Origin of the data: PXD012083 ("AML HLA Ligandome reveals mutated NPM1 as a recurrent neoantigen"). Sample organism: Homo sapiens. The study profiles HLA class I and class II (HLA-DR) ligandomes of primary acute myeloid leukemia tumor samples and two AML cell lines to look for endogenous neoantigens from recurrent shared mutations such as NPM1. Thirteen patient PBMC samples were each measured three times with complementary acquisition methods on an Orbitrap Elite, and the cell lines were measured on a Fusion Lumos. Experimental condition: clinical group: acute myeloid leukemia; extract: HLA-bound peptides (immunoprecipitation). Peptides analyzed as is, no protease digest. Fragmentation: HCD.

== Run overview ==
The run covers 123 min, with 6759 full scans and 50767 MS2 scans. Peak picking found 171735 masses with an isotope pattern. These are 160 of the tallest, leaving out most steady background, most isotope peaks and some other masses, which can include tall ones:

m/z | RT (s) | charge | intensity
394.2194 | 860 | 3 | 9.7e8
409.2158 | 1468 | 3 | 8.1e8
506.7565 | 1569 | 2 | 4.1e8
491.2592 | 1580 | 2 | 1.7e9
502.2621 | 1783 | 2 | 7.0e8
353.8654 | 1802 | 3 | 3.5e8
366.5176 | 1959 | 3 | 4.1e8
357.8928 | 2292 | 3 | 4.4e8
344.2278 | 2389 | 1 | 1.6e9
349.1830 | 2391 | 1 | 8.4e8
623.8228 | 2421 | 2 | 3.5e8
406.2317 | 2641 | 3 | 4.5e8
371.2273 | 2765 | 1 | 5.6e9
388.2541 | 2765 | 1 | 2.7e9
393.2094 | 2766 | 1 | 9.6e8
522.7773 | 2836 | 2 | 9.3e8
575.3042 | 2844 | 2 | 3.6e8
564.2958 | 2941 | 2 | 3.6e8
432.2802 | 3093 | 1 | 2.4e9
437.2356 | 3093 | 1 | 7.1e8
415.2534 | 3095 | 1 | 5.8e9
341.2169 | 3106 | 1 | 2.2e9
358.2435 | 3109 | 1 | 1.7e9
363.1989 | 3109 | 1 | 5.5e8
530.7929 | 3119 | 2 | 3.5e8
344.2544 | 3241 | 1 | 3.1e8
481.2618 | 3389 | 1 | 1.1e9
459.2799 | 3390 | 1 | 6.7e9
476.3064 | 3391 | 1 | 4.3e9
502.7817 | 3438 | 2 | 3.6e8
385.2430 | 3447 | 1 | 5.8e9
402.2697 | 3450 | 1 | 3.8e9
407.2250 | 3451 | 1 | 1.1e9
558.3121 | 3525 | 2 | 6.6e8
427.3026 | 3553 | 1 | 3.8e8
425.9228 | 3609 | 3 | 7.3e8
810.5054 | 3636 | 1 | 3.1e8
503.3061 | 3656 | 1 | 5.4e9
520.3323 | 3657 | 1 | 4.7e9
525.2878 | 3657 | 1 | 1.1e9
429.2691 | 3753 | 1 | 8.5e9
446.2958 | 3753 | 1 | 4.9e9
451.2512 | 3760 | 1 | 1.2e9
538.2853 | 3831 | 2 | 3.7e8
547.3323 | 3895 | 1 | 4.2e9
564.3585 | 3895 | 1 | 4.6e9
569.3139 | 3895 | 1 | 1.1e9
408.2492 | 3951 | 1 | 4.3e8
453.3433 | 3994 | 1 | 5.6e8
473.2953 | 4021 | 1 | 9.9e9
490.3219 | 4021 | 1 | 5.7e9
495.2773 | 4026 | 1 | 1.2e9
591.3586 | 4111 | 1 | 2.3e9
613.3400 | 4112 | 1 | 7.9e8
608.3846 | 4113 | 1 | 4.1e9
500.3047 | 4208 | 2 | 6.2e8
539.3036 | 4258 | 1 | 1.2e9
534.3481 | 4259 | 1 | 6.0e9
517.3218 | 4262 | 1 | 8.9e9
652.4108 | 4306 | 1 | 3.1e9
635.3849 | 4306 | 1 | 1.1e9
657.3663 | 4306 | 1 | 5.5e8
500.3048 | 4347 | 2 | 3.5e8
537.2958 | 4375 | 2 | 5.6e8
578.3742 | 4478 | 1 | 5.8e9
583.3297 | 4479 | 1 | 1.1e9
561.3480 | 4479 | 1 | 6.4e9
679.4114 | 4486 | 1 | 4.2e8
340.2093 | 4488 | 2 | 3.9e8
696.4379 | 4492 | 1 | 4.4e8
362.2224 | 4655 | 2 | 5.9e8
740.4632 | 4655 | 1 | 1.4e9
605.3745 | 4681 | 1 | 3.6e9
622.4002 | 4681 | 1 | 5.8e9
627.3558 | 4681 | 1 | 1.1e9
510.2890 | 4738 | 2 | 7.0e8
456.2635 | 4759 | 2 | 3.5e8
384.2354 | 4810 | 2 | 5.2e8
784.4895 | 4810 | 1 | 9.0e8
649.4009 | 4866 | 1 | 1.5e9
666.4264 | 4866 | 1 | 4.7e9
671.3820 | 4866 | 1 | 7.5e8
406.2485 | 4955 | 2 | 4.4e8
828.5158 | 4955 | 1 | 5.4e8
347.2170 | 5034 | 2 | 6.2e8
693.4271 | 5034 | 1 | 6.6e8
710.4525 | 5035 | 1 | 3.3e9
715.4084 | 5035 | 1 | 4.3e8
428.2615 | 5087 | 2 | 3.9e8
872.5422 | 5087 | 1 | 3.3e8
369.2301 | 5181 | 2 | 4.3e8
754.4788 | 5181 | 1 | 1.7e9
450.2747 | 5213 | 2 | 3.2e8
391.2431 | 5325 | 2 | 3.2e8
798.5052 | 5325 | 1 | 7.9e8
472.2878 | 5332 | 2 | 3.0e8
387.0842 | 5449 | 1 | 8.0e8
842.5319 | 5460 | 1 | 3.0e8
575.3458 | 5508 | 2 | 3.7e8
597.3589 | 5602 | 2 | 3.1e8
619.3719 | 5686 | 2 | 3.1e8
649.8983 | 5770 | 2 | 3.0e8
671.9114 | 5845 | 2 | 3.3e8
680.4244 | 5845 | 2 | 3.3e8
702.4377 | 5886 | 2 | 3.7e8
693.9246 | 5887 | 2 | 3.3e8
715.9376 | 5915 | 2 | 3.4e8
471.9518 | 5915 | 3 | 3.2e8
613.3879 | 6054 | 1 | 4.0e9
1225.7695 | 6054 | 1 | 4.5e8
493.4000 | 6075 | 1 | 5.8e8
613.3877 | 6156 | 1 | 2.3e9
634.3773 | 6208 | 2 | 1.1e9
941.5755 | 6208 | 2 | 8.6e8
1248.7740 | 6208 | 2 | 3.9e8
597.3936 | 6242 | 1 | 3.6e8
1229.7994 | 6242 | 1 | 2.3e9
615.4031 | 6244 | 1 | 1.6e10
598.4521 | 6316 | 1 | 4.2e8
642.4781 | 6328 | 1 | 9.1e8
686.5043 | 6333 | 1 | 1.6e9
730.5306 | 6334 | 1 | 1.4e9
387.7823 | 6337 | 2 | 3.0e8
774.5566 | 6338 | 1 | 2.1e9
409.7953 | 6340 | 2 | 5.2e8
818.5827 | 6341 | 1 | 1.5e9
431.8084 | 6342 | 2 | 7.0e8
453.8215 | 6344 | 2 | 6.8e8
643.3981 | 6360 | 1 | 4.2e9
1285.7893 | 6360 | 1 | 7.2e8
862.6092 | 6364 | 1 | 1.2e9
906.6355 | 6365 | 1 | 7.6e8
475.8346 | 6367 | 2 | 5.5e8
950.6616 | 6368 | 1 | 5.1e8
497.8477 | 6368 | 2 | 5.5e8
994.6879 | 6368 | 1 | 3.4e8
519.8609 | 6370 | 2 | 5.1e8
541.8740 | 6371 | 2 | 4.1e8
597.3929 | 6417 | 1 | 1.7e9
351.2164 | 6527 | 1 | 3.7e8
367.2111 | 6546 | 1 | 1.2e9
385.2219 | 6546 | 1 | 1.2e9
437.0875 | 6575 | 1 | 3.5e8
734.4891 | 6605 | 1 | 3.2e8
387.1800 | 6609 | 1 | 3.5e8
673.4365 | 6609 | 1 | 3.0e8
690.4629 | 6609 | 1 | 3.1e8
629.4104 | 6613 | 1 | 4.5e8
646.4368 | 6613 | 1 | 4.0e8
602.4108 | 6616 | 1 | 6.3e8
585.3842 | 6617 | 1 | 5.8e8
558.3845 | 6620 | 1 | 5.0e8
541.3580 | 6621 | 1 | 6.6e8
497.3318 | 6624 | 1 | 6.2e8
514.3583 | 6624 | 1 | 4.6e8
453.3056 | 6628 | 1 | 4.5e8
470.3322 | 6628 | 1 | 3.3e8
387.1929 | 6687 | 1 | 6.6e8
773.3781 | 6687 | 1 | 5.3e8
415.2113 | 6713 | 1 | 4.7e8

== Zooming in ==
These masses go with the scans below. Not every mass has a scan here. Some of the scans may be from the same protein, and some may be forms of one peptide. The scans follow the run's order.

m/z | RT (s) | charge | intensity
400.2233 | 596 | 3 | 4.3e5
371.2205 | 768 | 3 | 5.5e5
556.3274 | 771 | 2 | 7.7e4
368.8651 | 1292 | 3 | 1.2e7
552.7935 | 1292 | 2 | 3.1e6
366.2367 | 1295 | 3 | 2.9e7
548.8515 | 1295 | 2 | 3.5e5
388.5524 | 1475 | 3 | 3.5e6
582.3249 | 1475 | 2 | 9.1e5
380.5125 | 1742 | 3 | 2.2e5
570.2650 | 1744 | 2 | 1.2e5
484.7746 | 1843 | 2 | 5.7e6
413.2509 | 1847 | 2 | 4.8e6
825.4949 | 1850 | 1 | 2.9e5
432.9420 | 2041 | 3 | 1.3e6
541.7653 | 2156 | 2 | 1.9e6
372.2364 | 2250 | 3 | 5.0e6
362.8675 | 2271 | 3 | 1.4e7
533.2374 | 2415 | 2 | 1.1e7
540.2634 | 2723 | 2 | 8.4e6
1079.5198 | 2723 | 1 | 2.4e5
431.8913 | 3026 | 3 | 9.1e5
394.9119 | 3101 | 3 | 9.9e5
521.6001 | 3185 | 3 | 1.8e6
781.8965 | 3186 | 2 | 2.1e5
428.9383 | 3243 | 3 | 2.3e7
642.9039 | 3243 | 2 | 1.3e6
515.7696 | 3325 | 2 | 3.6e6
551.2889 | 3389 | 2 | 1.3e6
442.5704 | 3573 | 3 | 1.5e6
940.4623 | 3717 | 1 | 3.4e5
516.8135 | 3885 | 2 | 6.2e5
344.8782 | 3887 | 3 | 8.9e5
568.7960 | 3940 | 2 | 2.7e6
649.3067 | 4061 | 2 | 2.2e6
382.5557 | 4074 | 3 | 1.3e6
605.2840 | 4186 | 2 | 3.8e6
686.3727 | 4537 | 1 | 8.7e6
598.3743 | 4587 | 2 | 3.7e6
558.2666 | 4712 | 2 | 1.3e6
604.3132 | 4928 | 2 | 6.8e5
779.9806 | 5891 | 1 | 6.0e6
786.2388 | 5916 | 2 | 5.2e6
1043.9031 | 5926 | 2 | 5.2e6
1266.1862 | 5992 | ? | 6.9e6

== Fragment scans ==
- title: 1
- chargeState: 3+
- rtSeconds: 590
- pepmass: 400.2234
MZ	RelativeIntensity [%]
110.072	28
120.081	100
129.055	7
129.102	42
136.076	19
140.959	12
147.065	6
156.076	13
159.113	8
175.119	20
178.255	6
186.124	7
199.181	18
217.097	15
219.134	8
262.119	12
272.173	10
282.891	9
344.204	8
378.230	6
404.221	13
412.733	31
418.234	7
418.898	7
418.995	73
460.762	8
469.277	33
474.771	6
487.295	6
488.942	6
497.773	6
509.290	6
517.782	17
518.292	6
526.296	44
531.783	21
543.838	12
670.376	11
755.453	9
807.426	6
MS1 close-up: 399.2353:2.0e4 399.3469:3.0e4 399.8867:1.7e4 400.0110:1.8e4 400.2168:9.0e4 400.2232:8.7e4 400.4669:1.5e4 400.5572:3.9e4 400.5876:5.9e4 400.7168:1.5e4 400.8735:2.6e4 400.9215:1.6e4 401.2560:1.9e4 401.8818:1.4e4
Leading candidate: FNIHNNRKR - 0.99
What each peak is: 120.081: immonium F, 526.296: y8²⁺, 469.277: y7²⁺, 412.733: y6²⁺, 110.072: immonium H, 175.119: y1, 517.782: y8-NH3²⁺, 404.221: y6-NH3²⁺, 262.119: b2, 670.376: y5-NH3, 344.204: y5²⁺, 460.762: y7-NH3²⁺, 807.426: y6-NH3

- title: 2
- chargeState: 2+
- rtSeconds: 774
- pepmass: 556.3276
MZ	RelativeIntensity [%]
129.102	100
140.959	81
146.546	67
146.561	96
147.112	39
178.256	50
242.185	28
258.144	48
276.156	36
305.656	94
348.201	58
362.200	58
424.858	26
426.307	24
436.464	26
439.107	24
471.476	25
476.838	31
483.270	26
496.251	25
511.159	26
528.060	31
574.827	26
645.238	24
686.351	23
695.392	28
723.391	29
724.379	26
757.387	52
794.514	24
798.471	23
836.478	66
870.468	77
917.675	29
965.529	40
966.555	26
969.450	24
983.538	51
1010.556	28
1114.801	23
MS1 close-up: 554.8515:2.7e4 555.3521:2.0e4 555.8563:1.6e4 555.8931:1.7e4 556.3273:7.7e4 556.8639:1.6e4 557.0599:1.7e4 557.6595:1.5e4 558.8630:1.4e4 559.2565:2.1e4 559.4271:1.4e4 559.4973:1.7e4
Leading candidate: KLIATTAHEK - 0.99
What each peak is: 129.102: y1-H2O, 870.468: y8, 757.387: y7, 983.538: y9, 258.144: y2-H2O, 965.529: b9, 147.112: y1, 276.156: y2, 242.185: b2, 483.270: b9²⁺, 426.307: b4, 686.351: y6

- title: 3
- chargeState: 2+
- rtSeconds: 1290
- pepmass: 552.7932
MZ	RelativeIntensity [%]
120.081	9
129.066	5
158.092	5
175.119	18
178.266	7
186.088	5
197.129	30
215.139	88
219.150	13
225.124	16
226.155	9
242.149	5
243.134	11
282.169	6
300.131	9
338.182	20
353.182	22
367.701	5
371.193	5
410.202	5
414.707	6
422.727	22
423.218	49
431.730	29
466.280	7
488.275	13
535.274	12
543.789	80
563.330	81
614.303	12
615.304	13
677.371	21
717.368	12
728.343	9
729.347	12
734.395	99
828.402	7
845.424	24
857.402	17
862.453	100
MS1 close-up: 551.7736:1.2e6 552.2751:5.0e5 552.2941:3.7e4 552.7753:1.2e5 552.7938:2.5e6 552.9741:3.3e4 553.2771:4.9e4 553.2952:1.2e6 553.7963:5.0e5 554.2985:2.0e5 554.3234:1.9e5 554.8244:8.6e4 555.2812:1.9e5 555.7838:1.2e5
Leading candidate: EIQGNPKYR - 0.99
What each peak is: 862.453: y7, 734.395: y6, 215.139: a2, 563.330: y4, 543.789: parent-H2O²⁺, 423.218: y7-NH3²⁺, 431.730: y7²⁺, 845.424: y7-NH3, 353.182: b3-H2O, 677.371: y5, 338.182: y2, 175.119: y1, 225.124: b2-H2O, 488.275: y8²⁺, 717.368: y6-NH3, 243.134: b2, 300.131: internal QGN, 226.155: internal PK, 466.280: y3, 282.169: y4²⁺, 410.202: b4-H2O, 158.092: y1-NH3, 186.088: internal QG, 367.701: y6²⁺, 371.193: b3, 242.149: internal IQ

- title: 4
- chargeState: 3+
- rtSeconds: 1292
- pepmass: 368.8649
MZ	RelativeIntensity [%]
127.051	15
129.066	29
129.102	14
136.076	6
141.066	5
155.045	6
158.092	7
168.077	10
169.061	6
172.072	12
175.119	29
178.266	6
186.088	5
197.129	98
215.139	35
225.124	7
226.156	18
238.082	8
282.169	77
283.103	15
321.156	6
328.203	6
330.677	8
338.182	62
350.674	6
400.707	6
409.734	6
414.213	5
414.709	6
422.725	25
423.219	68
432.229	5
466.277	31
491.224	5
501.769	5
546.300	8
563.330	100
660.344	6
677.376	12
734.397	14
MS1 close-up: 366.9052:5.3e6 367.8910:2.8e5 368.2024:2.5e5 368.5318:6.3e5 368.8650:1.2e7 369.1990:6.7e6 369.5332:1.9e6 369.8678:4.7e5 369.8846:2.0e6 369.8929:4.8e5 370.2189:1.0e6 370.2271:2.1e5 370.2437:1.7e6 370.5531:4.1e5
The same neutral mass as scan 3, at another charge and at about the same time. Shared peaks include that scan's y1, y2, y3, y4, y4²⁺, y5 and y6.
Leading candidate: EIQGNPKYR - 0.99
What each peak is: 563.330: y4, 282.169: y4²⁺, 423.219: y7-NH3²⁺, 338.182: y2, 215.139: a2, 466.277: y3, 175.119: y1, 226.156: internal PK, 734.397: y6, 172.072: internal GN, 677.376: y5, 330.677: y5-NH3²⁺, 546.300: y4-NH3, 158.092: y1-NH3, 225.124: b2-H2O, 660.344: y5-NH3, 321.156: y2-NH3, 136.076: immonium Y, 186.088: internal QG

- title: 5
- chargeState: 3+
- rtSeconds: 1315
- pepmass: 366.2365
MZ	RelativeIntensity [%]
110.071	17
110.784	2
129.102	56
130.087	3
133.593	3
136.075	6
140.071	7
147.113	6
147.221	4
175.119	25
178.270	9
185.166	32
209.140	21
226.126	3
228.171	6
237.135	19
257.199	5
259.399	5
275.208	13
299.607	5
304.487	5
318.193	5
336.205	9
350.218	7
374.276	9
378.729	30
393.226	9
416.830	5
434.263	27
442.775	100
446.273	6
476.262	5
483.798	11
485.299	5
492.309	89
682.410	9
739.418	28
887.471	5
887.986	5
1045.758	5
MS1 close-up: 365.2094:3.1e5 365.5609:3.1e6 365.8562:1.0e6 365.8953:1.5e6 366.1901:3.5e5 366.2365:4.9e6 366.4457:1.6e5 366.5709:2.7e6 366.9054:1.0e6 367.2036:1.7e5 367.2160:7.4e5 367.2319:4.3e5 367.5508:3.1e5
Leading candidate: IVKGPRGTLR - 0.99
What each peak is: 442.775: y8²⁺, 492.309: y9²⁺, 185.166: a2, 378.729: y7²⁺, 739.418: y7-NH3, 434.263: y8-NH3²⁺, 175.119: y1, 483.798: y9-NH3²⁺, 350.218: y6²⁺, 228.171: internal VK, 446.273: y4

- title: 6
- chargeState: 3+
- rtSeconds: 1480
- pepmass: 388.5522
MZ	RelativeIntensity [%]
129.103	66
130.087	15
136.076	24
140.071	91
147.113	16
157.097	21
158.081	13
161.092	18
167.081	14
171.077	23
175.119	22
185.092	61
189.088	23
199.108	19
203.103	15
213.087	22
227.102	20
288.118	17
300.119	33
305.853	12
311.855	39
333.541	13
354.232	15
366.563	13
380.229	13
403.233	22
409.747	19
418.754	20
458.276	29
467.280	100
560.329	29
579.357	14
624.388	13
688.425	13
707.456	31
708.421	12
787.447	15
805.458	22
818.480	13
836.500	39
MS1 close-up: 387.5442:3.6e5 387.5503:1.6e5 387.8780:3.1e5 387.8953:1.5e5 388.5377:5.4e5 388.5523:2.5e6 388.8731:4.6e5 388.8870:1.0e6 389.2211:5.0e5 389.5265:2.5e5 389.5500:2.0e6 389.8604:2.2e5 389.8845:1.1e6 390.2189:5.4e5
Leading candidate: ETPEIRKYK - 0.99
What each peak is: 467.280: y7²⁺, 129.103: y1-H2O, 836.500: y6, 311.855: y7³⁺, 707.456: y5, 458.276: y7-H2O²⁺, 136.076: immonium Y, 213.087: b2-H2O, 418.754: y6²⁺, 409.747: y6-H2O²⁺, 147.113: y1, 203.103: a2, 354.232: y5²⁺, 787.447: internal PEIRKY, 130.087: y1-NH3, 624.388: internal PEIRK

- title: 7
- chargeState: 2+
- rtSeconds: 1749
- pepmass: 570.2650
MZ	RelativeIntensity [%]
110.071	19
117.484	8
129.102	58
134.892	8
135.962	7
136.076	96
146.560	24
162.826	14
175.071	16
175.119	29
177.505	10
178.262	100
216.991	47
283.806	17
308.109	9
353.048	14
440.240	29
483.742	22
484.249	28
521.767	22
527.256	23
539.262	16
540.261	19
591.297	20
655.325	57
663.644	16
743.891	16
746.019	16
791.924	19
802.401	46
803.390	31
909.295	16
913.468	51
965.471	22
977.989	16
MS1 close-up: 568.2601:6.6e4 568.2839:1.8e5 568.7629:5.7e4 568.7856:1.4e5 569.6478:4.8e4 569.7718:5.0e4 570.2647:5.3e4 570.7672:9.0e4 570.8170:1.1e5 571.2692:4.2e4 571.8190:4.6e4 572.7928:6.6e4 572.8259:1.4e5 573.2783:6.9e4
Leading candidate: SSYFSQHQR - 0.99
What each peak is: 136.076: immonium Y, 655.325: y5, 802.401: y6, 440.240: y3, 175.119: y1, 965.471: y7, 110.071: immonium H, 175.071: b2

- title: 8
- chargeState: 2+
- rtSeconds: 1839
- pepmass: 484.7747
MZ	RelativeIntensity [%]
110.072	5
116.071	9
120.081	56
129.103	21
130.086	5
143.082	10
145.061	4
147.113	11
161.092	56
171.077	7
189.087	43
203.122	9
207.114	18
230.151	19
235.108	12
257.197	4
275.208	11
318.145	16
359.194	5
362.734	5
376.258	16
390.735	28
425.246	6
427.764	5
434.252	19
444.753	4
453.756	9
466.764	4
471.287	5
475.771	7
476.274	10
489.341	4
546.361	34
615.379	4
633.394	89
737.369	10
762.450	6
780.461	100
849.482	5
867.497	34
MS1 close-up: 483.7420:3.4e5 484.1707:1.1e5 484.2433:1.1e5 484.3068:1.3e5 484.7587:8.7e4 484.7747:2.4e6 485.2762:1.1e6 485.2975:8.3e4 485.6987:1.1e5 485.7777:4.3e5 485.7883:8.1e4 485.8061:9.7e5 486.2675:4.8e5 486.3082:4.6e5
Leading candidate: TSFSGITKK - 0.99
What each peak is: 780.461: y7, 633.394: y6, 161.092: a2, 120.081: immonium F, 189.087: b2, 546.361: y5, 867.497: y8, 390.735: y7²⁺, 129.103: y1-H2O, 434.252: y8²⁺, 230.151: internal TK, 207.114: internal SF-CO, 376.258: y3, 318.145: b3-H2O, 235.108: internal SF, 275.208: y2, 147.113: y1, 475.771: parent-H2O²⁺, 171.077: b2-H2O, 425.246: y8-H2O²⁺, 762.450: y7-H2O, 359.194: internal SGIT, 849.482: y8-H2O, 130.086: y1-NH3, 615.379: y6-H2O, 489.341: y4, 145.061: internal SG, 257.197: y2-H2O

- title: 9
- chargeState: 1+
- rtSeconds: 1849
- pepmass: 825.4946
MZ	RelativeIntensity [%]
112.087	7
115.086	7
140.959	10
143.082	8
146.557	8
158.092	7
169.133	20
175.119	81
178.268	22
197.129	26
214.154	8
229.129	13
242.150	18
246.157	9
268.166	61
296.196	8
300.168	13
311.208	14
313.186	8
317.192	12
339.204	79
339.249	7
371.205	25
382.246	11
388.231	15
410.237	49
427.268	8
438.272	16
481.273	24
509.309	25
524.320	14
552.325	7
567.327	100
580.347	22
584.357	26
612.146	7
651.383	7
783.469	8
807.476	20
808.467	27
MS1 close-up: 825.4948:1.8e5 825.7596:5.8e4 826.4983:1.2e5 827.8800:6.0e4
Leading candidate: AAVPVAAAR - 0.99
What each peak is: 567.327: y6-NH3, 175.119: y1, 339.204: b4, 268.166: internal AVP, 410.237: internal PVAAA, 808.467: parent-NH3, 584.357: y6, 197.129: internal VP, 371.205: y4-NH3, 509.309: b6, 580.347: b7, 169.133: internal VP-CO, 242.150: b3, 438.272: b5, 388.231: y4, 311.208: a4, 317.192: y3, 246.157: y2, 313.186: internal VAAA, 143.082: b2, 296.196: internal VPV, 214.154: a3, 112.087: immonium R-NH3, 651.383: b8, 115.086: a2

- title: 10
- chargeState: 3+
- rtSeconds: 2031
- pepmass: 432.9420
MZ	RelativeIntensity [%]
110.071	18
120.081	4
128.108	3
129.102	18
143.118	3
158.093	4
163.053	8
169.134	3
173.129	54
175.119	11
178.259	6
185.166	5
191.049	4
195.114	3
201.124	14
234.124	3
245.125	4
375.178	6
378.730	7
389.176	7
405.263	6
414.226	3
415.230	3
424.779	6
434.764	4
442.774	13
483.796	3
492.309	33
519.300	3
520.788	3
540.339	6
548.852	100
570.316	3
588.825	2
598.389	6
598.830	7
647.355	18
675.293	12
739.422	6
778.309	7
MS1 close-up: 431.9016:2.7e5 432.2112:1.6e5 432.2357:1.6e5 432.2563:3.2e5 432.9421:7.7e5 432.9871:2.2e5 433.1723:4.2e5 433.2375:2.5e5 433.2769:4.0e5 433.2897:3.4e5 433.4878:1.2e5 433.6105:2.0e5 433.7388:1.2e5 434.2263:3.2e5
Relative to scan 5, this peptide measures about 200.12 Da heavier. Shared peaks include scan 5's y1, y7²⁺, y8²⁺ and y9²⁺.
Leading candidate: TVIVKGPRGTLR - 0.99
What each peak is: 548.852: y10²⁺, 173.129: a2, 492.309: y9²⁺, 201.124: b2, 442.774: y8²⁺, 175.119: y1, 378.730: y7²⁺, 540.339: y10-NH3²⁺, 739.422: y7-NH3, 598.389: b6, 158.093: y1-NH3, 483.796: y9-NH3²⁺

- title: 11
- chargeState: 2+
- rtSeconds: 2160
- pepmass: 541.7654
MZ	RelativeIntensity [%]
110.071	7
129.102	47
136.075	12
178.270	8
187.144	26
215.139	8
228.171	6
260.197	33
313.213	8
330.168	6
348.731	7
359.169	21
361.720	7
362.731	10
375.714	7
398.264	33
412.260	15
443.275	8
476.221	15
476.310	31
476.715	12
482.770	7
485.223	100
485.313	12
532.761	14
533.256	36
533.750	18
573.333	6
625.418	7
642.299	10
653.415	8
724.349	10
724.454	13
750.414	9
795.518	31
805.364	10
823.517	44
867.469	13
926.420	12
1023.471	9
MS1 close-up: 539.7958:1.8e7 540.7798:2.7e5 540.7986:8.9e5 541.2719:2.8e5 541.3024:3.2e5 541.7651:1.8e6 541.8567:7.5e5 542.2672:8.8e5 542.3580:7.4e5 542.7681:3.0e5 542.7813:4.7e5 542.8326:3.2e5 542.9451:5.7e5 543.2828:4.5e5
Leading candidate: RSDSGRYEL - 0.80
What each peak is: 533.256: parent-NH3²⁺, 359.169: b3, 476.221: b8²⁺, 532.761: parent-H2O²⁺, 136.075: immonium Y, 926.420: y8, 805.364: b7-NH3, 642.299: b6-NH3, 724.349: y6, 330.168: b6²⁺

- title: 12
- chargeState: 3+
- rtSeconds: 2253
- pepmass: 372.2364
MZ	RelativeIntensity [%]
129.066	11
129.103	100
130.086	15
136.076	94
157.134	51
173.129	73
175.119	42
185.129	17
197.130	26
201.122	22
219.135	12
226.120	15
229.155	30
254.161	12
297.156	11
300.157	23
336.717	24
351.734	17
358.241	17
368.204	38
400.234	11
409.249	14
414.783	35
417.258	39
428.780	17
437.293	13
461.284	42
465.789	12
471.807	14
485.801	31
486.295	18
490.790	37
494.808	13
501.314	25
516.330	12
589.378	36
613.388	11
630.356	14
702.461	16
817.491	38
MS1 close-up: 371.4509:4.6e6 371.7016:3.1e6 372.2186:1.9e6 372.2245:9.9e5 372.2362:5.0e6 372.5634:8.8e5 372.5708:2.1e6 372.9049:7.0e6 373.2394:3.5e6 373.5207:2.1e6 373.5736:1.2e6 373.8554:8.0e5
Leading candidate: IAIDIKSAKR - 0.99
What each peak is: 157.134: a2, 175.119: y1, 461.284: y4, 817.491: y7, 589.378: y5, 501.314: y9²⁺, 300.157: internal AID, 351.734: y6²⁺, 185.129: b2, 702.461: y6, 409.249: y7²⁺, 465.789: y8²⁺

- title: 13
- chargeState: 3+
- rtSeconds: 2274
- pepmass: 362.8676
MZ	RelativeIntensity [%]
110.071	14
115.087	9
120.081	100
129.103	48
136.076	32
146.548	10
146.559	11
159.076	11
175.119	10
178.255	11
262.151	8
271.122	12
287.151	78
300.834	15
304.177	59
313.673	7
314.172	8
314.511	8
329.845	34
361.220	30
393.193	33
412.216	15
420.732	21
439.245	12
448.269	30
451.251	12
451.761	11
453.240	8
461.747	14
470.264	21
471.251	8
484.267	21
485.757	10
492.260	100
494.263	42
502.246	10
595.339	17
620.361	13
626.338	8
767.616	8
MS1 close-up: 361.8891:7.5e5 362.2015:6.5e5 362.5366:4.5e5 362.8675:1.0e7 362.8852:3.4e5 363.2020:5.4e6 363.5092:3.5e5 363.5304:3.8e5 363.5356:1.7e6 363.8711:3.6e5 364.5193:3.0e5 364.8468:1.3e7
Leading candidate: FRYKMRSV - 0.99
What each peak is: 492.260: y4, 120.081: immonium F, 287.151: b2-NH3, 304.177: b2, 136.076: immonium Y, 361.220: y3, 448.269: internal RYK, 470.264: y7²⁺, 595.339: b4, 461.747: y7-NH3²⁺, 620.361: y5, 439.245: a3

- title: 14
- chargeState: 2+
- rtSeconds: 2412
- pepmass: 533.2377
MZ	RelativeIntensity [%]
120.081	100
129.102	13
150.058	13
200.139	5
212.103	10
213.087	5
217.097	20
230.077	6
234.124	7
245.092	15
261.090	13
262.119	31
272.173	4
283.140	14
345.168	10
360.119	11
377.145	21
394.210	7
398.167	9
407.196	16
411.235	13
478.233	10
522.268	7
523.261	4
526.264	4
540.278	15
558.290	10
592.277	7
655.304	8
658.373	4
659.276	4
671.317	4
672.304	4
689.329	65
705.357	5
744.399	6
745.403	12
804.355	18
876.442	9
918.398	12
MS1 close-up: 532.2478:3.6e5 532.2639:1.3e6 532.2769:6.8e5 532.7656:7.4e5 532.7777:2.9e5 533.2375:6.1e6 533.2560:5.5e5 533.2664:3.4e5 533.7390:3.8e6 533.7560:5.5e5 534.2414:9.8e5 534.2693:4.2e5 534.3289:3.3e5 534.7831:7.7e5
Leading candidate: FNDPNAKEM - 0.99
What each peak is: 120.081: immonium F, 689.329: y6, 262.119: b2, 377.145: b3, 804.355: y7, 407.196: y3, 540.278: internal PNAKE, 245.092: b2-NH3, 283.140: internal PNA, 411.235: internal PNAK, 261.090: y2-H2O, 150.058: y1, 918.398: y8, 360.119: b3-NH3, 345.168: y6²⁺, 478.233: y4, 212.103: internal PN, 398.167: internal DPNA, 592.277: y5, 234.124: a2, 230.077: internal ND, 200.139: internal AK, 213.087: internal DP, 672.304: y6-NH3, 671.317: y6-H2O, 659.276: b6

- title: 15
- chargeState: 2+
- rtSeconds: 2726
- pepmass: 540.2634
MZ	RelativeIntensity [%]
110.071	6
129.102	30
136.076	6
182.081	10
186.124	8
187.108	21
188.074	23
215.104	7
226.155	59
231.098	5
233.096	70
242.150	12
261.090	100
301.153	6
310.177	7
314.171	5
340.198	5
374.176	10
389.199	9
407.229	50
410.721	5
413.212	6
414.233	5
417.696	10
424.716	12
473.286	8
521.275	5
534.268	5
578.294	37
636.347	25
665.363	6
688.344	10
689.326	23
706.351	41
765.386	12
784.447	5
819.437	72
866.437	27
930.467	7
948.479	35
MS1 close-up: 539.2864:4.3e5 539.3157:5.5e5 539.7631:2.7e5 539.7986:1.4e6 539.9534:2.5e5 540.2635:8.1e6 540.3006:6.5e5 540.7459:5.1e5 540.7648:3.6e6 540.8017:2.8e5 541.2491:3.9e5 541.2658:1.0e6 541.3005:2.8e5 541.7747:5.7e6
Leading candidate: MEIQGNPKY - 0.99
What each peak is: 261.090: b2, 819.437: y7, 233.096: a2, 226.155: internal PK, 407.229: y3, 706.351: y6, 578.294: y5, 948.479: y8, 689.326: y6-NH3, 242.150: internal IQ, 182.081: y1, 374.176: b3, 310.177: y2, 930.467: y8-H2O, 136.076: immonium Y, 413.212: internal IQGN, 521.275: y4, 340.198: internal NPK

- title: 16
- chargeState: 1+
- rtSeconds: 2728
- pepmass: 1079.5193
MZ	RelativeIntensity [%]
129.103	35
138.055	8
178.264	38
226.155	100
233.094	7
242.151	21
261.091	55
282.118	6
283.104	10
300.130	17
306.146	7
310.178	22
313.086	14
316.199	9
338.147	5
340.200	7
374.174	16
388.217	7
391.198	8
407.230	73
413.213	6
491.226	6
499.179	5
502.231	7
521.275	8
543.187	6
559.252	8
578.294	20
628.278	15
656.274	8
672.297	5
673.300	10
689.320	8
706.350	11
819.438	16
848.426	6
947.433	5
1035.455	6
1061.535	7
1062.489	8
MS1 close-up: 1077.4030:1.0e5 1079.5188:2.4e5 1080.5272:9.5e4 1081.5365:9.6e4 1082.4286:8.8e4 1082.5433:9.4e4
The same neutral mass as scan 15, in a different charge state and at about the same time. The peaks in common include that scan's b2, b3, y2, y3, y4, y5, y6 and y7.
Leading candidate: MEIQGNPKY - 0.99
What each peak is: 226.155: internal PK, 407.230: y3, 261.091: b2, 310.178: y2, 242.151: internal IQ, 578.294: y5, 300.130: internal QGN, 374.174: b3, 819.438: y7, 706.350: y6, 673.300: b6, 1062.489: parent-NH3, 521.275: y4, 559.252: b5, 656.274: b6-NH3, 689.320: y6-NH3, 502.231: b4, 340.200: internal NPK, 233.094: a2, 413.213: internal IQGN

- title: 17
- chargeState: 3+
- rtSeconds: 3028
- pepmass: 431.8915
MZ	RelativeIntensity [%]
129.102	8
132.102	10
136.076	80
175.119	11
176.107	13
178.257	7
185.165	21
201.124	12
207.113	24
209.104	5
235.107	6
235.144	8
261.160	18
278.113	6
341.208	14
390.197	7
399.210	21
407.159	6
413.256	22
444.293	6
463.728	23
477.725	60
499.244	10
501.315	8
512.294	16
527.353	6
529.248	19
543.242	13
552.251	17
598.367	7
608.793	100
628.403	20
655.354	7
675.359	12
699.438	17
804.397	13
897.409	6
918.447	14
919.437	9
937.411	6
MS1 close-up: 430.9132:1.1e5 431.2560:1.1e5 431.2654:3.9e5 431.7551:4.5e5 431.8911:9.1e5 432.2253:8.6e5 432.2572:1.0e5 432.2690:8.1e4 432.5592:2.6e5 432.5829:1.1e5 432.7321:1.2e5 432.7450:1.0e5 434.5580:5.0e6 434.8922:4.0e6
Leading candidate: IVYNEYISHR - 0.99
What each peak is: 136.076: immonium Y, 185.165: a2, 399.210: y3, 512.294: y4, 918.447: y7, 804.397: y6, 675.359: y5, 175.119: y1, 407.159: internal YNE

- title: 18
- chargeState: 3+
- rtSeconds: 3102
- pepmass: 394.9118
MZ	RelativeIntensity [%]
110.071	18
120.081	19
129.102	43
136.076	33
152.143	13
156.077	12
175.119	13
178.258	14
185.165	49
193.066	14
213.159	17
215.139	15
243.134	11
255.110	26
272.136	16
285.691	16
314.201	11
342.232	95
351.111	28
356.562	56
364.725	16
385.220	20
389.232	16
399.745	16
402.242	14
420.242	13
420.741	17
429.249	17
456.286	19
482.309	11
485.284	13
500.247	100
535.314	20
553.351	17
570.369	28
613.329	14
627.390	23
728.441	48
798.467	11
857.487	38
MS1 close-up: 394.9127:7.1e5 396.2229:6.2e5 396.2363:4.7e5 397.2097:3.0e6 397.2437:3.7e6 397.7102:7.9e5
Leading candidate: IVIETGPLKGR - 0.99
What each peak is: 185.165: a2, 728.441: y7, 857.487: y8, 570.369: y5, 627.390: y6, 535.314: y10²⁺, 456.286: y4-NH3, 213.159: b2, 429.249: y8²⁺, 553.351: y5-NH3, 364.725: y7²⁺, 285.691: y5²⁺, 389.232: parent-NH3³⁺, 420.242: y8-H2O²⁺, 175.119: y1, 314.201: y6²⁺

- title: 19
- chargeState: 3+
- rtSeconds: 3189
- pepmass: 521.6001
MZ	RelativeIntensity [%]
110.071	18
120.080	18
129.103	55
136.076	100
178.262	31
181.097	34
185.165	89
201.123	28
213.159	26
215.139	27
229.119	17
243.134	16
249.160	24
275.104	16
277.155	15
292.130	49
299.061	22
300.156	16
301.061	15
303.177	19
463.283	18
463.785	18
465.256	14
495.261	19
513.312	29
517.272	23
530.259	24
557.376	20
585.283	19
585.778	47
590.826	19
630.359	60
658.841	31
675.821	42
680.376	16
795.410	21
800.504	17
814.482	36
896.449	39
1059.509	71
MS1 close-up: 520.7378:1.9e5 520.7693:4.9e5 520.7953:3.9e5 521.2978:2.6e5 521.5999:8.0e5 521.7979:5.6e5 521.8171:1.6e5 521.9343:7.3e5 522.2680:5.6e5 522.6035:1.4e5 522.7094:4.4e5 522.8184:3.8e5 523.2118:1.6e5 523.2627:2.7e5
Leading candidate: VLYQYTDGKFNSK - 0.99
What each peak is: 136.076: immonium Y, 185.165: a2, 1059.509: y9, 129.103: y1-H2O, 292.130: internal YQ, 585.778: y10-NH3²⁺, 675.821: y11²⁺, 896.449: y8, 213.159: b2, 530.259: y9²⁺, 249.160: internal LY-CO, 795.410: y7, 495.261: y4, 303.177: y5-H2O²⁺, 585.283: y10-H2O²⁺, 120.080: immonium F, 680.376: y6, 277.155: internal LY

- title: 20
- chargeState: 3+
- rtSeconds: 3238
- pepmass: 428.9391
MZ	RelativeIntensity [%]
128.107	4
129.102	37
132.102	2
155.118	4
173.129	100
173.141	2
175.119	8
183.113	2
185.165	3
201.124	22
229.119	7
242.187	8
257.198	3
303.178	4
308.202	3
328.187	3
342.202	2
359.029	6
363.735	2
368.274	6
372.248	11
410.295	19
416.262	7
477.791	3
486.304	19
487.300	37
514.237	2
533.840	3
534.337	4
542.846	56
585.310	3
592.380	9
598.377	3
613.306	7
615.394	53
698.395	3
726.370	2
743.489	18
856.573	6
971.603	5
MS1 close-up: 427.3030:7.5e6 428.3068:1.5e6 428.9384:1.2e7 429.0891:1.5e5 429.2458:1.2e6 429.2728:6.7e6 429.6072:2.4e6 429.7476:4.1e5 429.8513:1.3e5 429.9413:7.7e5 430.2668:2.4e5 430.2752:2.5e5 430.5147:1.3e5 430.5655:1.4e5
Leading candidate: TVLDLKKAIQR - 0.99
What each peak is: 173.129: a2, 542.846: y9²⁺, 615.394: y5, 487.300: y4, 201.124: b2, 486.304: y8²⁺, 743.489: y6, 372.248: y6²⁺, 592.380: y10²⁺, 242.187: internal LK, 175.119: y1, 229.119: internal LD, 416.262: y3, 856.573: y7, 971.603: y8, 303.178: y2, 534.337: y9-NH3²⁺, 533.840: y9-H2O²⁺, 308.202: y5²⁺, 328.187: internal VLD, 477.791: y8-NH3²⁺, 257.198: internal KK, 183.113: b2-H2O, 342.202: internal LDL, 363.735: y6-NH3²⁺

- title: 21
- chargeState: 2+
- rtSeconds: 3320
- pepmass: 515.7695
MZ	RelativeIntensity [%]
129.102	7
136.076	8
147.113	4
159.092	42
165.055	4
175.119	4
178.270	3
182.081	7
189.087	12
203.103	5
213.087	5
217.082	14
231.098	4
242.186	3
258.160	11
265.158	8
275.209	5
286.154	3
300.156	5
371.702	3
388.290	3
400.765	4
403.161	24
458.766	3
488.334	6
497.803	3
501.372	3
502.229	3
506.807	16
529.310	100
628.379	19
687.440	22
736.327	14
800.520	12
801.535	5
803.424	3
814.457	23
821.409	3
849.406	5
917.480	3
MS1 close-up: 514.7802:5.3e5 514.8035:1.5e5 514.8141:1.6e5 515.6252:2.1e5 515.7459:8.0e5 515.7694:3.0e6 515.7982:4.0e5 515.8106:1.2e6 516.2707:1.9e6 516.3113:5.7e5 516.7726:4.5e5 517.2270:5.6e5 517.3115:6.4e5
Leading candidate: SEWVPVSAR - 0.99
What each peak is: 529.310: y5, 159.092: immonium W, 403.161: b3, 814.457: y7, 628.379: y6, 217.082: b2, 189.087: a2, 258.160: internal WV-CO, 265.158: y5²⁺, 175.119: y1, 286.154: internal WV, 502.229: b4

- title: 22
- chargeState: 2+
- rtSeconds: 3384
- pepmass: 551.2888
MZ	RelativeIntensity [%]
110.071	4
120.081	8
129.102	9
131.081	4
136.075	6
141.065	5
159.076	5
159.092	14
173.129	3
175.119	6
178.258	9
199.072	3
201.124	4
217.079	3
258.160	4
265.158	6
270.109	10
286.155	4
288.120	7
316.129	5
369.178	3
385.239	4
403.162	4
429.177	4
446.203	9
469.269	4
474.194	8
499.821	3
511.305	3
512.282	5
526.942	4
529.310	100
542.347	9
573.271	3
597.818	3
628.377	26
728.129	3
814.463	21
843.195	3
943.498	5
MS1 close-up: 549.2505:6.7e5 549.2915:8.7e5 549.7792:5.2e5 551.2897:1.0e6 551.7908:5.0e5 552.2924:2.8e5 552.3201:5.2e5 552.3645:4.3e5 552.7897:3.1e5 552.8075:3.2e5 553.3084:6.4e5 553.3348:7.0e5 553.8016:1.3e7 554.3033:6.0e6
Relative to scan 21, the neutral mass is about 71.04 Da heavier. Recurring here: scan 21's y1, y5, y5²⁺, y6 and y7. Moved by the same mass: that scan's b2 to 288.120 (b3 here), b3 to 474.194 (b4 here), b4 to 573.271 (b5 here).
Leading candidate: ASEWVPVSAR - 0.99
What each peak is: 529.310: y5, 628.377: y6, 814.463: y7, 159.092: immonium W, 270.109: b3-H2O, 446.203: a4, 474.194: b4, 288.120: b3, 175.119: y1, 265.158: y5²⁺, 316.129: internal EW, 943.498: y8, 141.065: b2-H2O, 512.282: y5-NH3, 159.076: b2, 258.160: internal WV-CO, 286.155: internal WV, 403.162: internal SEW, 131.081: a2, 573.271: b5

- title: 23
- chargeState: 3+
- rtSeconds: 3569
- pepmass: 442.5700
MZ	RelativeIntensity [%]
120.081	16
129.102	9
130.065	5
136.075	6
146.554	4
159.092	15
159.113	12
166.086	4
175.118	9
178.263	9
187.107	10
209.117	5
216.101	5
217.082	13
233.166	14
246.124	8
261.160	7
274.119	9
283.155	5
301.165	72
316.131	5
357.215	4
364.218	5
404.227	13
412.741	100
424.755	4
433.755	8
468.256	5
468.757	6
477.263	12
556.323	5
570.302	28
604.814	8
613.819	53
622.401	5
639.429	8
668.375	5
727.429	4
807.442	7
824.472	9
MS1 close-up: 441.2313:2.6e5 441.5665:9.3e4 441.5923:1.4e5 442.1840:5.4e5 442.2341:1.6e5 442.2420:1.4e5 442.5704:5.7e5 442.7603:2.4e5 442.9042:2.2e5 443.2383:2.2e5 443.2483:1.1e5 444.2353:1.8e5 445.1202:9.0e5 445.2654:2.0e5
Leading candidate: VSWEPPERLGR - 0.99
What each peak is: 412.741: y7²⁺, 613.819: y10²⁺, 570.302: y9²⁺, 159.092: immonium W, 404.227: y7-NH3²⁺, 477.263: y8²⁺, 159.113: a2, 187.107: b2, 824.472: y7, 274.119: internal SW, 175.118: y1, 246.124: internal SW-CO, 604.814: y10-H2O²⁺, 807.442: y7-NH3, 468.757: y8-NH3²⁺, 468.256: y8-H2O²⁺, 364.218: y6²⁺, 316.131: internal WE, 727.429: y6

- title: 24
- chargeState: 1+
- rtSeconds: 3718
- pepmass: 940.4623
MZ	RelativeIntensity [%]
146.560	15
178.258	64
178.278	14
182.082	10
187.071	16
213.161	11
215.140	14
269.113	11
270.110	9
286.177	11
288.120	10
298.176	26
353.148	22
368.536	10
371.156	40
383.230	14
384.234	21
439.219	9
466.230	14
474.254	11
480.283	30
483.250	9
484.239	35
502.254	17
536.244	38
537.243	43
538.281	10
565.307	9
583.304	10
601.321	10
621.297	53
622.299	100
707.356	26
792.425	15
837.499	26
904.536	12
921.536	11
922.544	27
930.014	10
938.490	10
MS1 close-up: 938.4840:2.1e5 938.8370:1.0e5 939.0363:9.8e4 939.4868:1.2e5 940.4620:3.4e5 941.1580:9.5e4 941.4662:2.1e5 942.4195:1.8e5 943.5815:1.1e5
Leading candidate: GETTLVASY - 0.99
What each peak is: 371.156: b4-H2O, 484.239: b5-H2O, 502.254: b5, 187.071: b2, 269.113: y2, 474.254: a5, 583.304: b6-H2O, 288.120: b3, 601.321: b6, 182.082: y1, 439.219: y4

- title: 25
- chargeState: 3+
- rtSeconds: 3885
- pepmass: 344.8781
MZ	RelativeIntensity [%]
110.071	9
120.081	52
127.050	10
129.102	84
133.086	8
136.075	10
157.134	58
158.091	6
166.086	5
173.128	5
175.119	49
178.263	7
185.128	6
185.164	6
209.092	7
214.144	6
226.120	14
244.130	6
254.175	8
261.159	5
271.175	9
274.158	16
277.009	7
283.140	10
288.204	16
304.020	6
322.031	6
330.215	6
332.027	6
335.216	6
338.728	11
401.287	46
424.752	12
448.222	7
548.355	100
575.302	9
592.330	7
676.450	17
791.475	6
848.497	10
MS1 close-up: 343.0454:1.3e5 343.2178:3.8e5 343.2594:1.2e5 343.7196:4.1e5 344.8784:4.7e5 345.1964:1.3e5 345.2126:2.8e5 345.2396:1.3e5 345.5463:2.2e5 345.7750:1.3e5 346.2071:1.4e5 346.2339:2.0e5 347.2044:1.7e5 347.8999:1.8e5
Leading candidate: ALGDKFLLR - 0.99
What each peak is: 548.355: y4, 157.134: a2, 120.081: immonium F, 175.119: y1, 401.287: y3, 676.450: y5, 288.204: y2, 424.752: y7²⁺, 338.728: y5²⁺, 848.497: y7, 271.175: y2-NH3, 448.222: internal GDKF, 185.128: b2, 244.130: internal DK, 791.475: y6, 158.091: y1-NH3, 330.215: y5-NH3²⁺, 261.159: internal FL

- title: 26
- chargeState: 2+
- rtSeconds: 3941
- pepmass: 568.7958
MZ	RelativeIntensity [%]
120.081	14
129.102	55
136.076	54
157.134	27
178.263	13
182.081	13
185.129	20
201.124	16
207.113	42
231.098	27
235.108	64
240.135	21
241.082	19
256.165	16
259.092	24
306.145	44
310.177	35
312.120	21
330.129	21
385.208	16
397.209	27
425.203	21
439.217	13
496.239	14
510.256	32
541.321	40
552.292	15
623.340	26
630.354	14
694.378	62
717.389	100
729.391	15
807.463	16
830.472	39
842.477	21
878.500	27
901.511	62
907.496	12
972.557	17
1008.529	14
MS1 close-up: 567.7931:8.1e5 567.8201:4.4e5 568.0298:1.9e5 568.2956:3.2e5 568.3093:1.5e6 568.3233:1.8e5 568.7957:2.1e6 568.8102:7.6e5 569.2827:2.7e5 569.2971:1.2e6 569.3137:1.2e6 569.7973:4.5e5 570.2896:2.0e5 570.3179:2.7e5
Leading candidate: EEAIALAEKY - 0.99
What each peak is: 694.378: y6, 136.076: immonium Y, 310.177: y2, 510.256: y4, 231.098: a2, 878.500: y8, 623.340: y5, 259.092: b2, 330.129: b3, 425.203: b4-H2O, 312.120: b3-H2O, 241.082: b2-H2O, 385.208: internal EAIA, 256.165: internal AIA, 807.463: y7, 496.239: b5-H2O, 439.217: y3, 182.081: y1
Looks chimeric with: YAAISQVDRL (2+, m/z 568.31): 235.108: b2, 306.145: b3, 630.354: y5, 717.389: y6, 830.472: y7, 901.511: y8

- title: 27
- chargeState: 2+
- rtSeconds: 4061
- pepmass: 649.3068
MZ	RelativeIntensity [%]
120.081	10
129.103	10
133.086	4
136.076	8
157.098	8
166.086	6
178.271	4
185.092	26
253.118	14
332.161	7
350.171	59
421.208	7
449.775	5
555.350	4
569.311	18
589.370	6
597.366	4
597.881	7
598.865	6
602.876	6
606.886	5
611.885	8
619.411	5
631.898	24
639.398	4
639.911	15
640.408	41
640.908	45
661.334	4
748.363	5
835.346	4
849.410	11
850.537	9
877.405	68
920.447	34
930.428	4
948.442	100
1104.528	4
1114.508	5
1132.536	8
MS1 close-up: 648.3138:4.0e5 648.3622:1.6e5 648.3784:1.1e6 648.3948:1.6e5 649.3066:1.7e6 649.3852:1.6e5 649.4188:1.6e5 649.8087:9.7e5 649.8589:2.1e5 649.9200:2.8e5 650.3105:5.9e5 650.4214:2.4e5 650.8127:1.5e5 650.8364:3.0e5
Leading candidate: IERDFSEAPSF - 0.99
What each peak is: 948.442: b8, 877.405: b7, 350.171: y3, 920.447: a8, 185.092: internal PS, 253.118: y2, 849.410: a7, 120.081: immonium F, 157.098: internal PS-CO, 1132.536: b10, 332.161: y3-H2O, 421.208: y4, 166.086: y1, 748.363: b6, 1114.508: b10-H2O, 1104.528: a10, 930.428: b8-H2O, 661.334: b5

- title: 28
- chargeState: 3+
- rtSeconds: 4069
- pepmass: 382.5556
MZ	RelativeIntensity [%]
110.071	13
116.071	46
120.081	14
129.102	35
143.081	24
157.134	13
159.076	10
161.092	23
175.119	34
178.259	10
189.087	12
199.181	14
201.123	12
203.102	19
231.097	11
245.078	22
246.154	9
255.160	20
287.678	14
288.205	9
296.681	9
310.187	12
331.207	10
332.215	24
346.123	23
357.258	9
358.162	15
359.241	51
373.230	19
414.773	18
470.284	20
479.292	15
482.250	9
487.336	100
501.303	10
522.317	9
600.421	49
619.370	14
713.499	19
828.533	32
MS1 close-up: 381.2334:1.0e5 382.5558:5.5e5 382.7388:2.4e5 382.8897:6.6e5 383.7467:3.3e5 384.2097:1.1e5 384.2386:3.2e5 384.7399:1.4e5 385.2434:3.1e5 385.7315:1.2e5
Leading candidate: STEDLIKALR - 0.99
What each peak is: 487.336: y4, 359.241: y3, 600.421: y5, 175.119: y1, 828.533: y7, 346.123: internal TED, 161.092: a2, 245.078: internal ED, 470.284: y8-H2O²⁺, 713.499: y6, 203.102: internal TE-CO, 414.773: y7²⁺, 479.292: y8²⁺, 358.162: internal EDL, 189.087: b2, 231.097: internal TE, 288.205: y2, 357.258: y6²⁺

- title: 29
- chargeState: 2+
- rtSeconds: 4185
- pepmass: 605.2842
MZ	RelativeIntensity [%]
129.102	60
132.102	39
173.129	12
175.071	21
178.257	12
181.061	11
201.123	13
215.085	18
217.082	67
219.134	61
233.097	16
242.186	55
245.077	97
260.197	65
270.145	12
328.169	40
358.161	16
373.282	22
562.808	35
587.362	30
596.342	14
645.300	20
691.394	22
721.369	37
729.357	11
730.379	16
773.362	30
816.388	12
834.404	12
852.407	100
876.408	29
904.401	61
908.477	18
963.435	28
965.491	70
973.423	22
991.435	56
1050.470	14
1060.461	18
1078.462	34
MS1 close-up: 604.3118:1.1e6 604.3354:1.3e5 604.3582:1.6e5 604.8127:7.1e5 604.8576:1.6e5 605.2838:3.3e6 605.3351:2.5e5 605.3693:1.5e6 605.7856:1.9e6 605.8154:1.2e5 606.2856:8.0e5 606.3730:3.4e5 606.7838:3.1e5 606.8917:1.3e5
Leading candidate: DEIMRAGMSSL - 0.99
What each peak is: 852.407: y8, 245.077: b2, 965.491: y9, 217.082: a2, 219.134: y2, 904.401: b8, 991.435: b9, 132.102: y1, 721.369: y7, 1078.462: b10, 773.362: b7, 876.408: a8, 963.435: a9, 973.423: b9-H2O, 175.071: internal SS, 645.300: b5, 1060.461: b10-H2O, 358.161: b3, 1050.470: a10, 201.123: y2-H2O, 834.404: y8-H2O

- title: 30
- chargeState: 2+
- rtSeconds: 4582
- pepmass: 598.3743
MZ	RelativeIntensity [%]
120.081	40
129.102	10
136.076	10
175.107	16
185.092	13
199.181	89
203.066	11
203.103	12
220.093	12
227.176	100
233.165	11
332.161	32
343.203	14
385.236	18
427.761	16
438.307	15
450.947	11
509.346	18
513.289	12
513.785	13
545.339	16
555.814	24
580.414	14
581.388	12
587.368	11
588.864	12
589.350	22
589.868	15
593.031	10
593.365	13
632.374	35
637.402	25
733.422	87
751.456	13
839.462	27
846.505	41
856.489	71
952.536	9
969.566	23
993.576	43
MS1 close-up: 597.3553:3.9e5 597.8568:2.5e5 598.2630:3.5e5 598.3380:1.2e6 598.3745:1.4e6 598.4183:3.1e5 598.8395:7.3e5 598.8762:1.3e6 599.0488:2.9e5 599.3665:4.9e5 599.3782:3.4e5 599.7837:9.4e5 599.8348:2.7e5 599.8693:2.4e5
Leading candidate: LIIPKVLAQNS - 0.90
What each peak is: 227.176: b2, 199.181: a2, 856.489: y8, 839.462: y8-NH3, 637.402: internal PKVLAQ, 969.566: y9, 509.346: internal PKVLA, 589.868: parent-NH3²⁺, 438.307: internal IPKV, 220.093: y2, 203.066: y2-NH3, 952.536: y9-NH3

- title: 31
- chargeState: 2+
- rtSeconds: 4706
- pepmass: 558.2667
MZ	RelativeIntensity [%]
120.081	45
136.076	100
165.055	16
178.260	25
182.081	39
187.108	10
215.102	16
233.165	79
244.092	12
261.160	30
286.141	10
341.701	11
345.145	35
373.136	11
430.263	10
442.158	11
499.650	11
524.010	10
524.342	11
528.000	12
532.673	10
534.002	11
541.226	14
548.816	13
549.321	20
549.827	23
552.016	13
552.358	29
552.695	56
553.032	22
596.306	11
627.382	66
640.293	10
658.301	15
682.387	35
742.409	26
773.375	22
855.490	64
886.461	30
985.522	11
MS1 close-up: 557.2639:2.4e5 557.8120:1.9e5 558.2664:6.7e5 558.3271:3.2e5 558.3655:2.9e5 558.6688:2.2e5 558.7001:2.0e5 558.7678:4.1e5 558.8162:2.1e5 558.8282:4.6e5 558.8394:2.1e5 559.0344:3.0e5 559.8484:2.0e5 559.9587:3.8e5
Leading candidate: NEESVVIYY - 0.95
What each peak is: 136.076: immonium Y, 182.081: y1, 345.145: y2, 658.301: b6, 541.226: b5-H2O, 244.092: b2, 442.158: b4-H2O, 373.136: b3, 640.293: b6-H2O

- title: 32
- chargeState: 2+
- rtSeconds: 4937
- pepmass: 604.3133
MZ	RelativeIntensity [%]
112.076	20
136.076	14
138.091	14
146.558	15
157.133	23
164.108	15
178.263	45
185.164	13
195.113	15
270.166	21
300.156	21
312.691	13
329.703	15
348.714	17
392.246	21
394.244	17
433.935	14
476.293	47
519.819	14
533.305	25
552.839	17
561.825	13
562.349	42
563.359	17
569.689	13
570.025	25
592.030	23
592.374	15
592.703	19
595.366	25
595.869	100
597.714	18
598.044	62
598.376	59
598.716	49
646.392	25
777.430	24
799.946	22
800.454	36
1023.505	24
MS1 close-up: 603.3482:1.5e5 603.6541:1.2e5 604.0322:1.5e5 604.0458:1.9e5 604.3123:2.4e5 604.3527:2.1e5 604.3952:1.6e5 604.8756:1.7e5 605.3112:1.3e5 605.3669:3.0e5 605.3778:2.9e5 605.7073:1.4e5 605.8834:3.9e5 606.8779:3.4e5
Leading candidate: ALDMMLTGRSI - 0.90
What each peak is: 533.305: y5, 646.392: y6, 1023.505: y9, 777.430: y7, 157.133: a2, 300.156: b3

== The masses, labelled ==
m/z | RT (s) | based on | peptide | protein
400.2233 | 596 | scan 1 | FNIHNNRKR | ZFR
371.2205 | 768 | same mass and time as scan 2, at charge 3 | KLIATTAHEK | SYK
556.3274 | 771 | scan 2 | KLIATTAHEK | SYK
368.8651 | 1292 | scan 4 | EIQGNPKYR | MYBPH
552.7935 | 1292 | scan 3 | EIQGNPKYR | MYBPH
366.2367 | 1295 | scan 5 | IVKGPRGTLR | RPL9
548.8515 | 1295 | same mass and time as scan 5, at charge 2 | IVKGPRGTLR | RPL9
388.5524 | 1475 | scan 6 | ETPEIRKYK | MINK1
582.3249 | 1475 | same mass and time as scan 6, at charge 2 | ETPEIRKYK | MINK1
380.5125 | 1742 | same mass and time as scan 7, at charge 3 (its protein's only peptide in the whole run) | SSYFSQHQR | ZNF829 (rests on one peptide)
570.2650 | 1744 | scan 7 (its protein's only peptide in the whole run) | SSYFSQHQR | ZNF829 (rests on one peptide)
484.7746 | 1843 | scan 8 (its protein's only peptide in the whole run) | TSFSGITKK | REXO5 (rests on one peptide)
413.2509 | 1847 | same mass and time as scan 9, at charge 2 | AAVPVAAAR | CYREN
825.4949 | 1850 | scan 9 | AAVPVAAAR | CYREN
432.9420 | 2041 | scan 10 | TVIVKGPRGTLR | RPL9
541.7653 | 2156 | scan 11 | RSDSGRYEL (uncertain) | MYBPH, if the peptide is right
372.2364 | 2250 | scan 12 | IAIDIKSAKR | MTREX
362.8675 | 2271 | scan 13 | FRYKMRSV | RPL9
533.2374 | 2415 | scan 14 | FNDPNAKEM | ZFR
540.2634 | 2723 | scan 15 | MEIQGNPKY | MYBPH
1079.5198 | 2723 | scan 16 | MEIQGNPKY | MYBPH
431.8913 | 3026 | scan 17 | IVYNEYISHR | KIN
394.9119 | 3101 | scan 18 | IVIETGPLKGR | KIN
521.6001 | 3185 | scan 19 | VLYQYTDGKFNSK | RAB27A
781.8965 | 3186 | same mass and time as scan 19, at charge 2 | VLYQYTDGKFNSK | RAB27A
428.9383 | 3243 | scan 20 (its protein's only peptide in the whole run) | TVLDLKKAIQR | SNRNP25 (rests on one peptide)
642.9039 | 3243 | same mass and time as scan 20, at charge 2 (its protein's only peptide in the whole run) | TVLDLKKAIQR | SNRNP25 (rests on one peptide)
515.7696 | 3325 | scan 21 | SEWVPVSAR | MYBPH
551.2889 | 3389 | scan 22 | ASEWVPVSAR | MYBPH
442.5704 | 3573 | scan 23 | VSWEPPERLGR | MYBPH
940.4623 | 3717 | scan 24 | GETTLVASY | CEP76
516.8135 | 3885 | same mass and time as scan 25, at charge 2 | ALGDKFLLR | MYBPH
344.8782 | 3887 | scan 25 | ALGDKFLLR | MYBPH
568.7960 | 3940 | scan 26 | EEAIALAEKY | RAB27A
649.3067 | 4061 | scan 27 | IERDFSEAPSF | MYBPH
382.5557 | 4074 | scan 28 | STEDLIKALR | CEP76
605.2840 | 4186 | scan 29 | DEIMRAGMSSL | CCT6A (or a close relative)
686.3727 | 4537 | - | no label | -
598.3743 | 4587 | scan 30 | LIIPKVLAQNS | CCT6A
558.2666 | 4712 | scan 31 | NEESVVIYY | MTREX
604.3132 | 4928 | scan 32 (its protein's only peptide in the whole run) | ALDMMLTGRSI | HADHA (rests on one peptide)
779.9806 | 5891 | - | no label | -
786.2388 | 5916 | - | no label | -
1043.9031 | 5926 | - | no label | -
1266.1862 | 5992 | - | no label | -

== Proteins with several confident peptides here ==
- Scans 1 and 14: 2 peptides of Zinc finger RNA-binding protein (ZFR, Q96KR1). These scans cover residues 591-599 and 1042-1050 of its 1074 residues.
- Scans 3, 4, 15, 16, 21, 22, 23, 25 and 27: 7 peptides of Myosin-binding protein H (MYBPH, Q13203). These scans cover residues 89-99, 114-123, 136-144, 374-384 and 420-429 of its 477 residues. Scan 11 may belong here too.
- Scans 5, 10 and 13: 3 peptides of Large ribosomal subunit protein uL6 (RPL9, P32969). These scans cover residues 24-35 and 88-95 of its 192 residues.
- Scans 12 and 31: 2 peptides of Exosome RNA helicase MTR4 (MTREX, P42285). These scans cover residues 619-627 and 828-837 of its 1042 residues.
- Scans 17 and 18: 2 peptides of DNA/RNA-binding protein KIN17 (KIN, O60870). These scans cover residues 93-102 and 369-379 of its 393 residues.
- Scans 19 and 26: 2 peptides of Ras-related protein Rab-27A (RAB27A, P51159). These scans cover residues 25-37 and 146-155 of its 221 residues.
- Scans 24 and 28: 2 peptides of Centrosomal protein of 76 kDa (CEP76, Q8TAP6). These scans cover residues 48-57 and 203-211 of its 659 residues.
- Scans 29 and 30: 2 peptides of T-complex protein 1 subunit zeta (CCT6A, P40227). These scans cover residues 445-455 and 519-529 of its 531 residues. 1 of the peptides could also come from a close relative.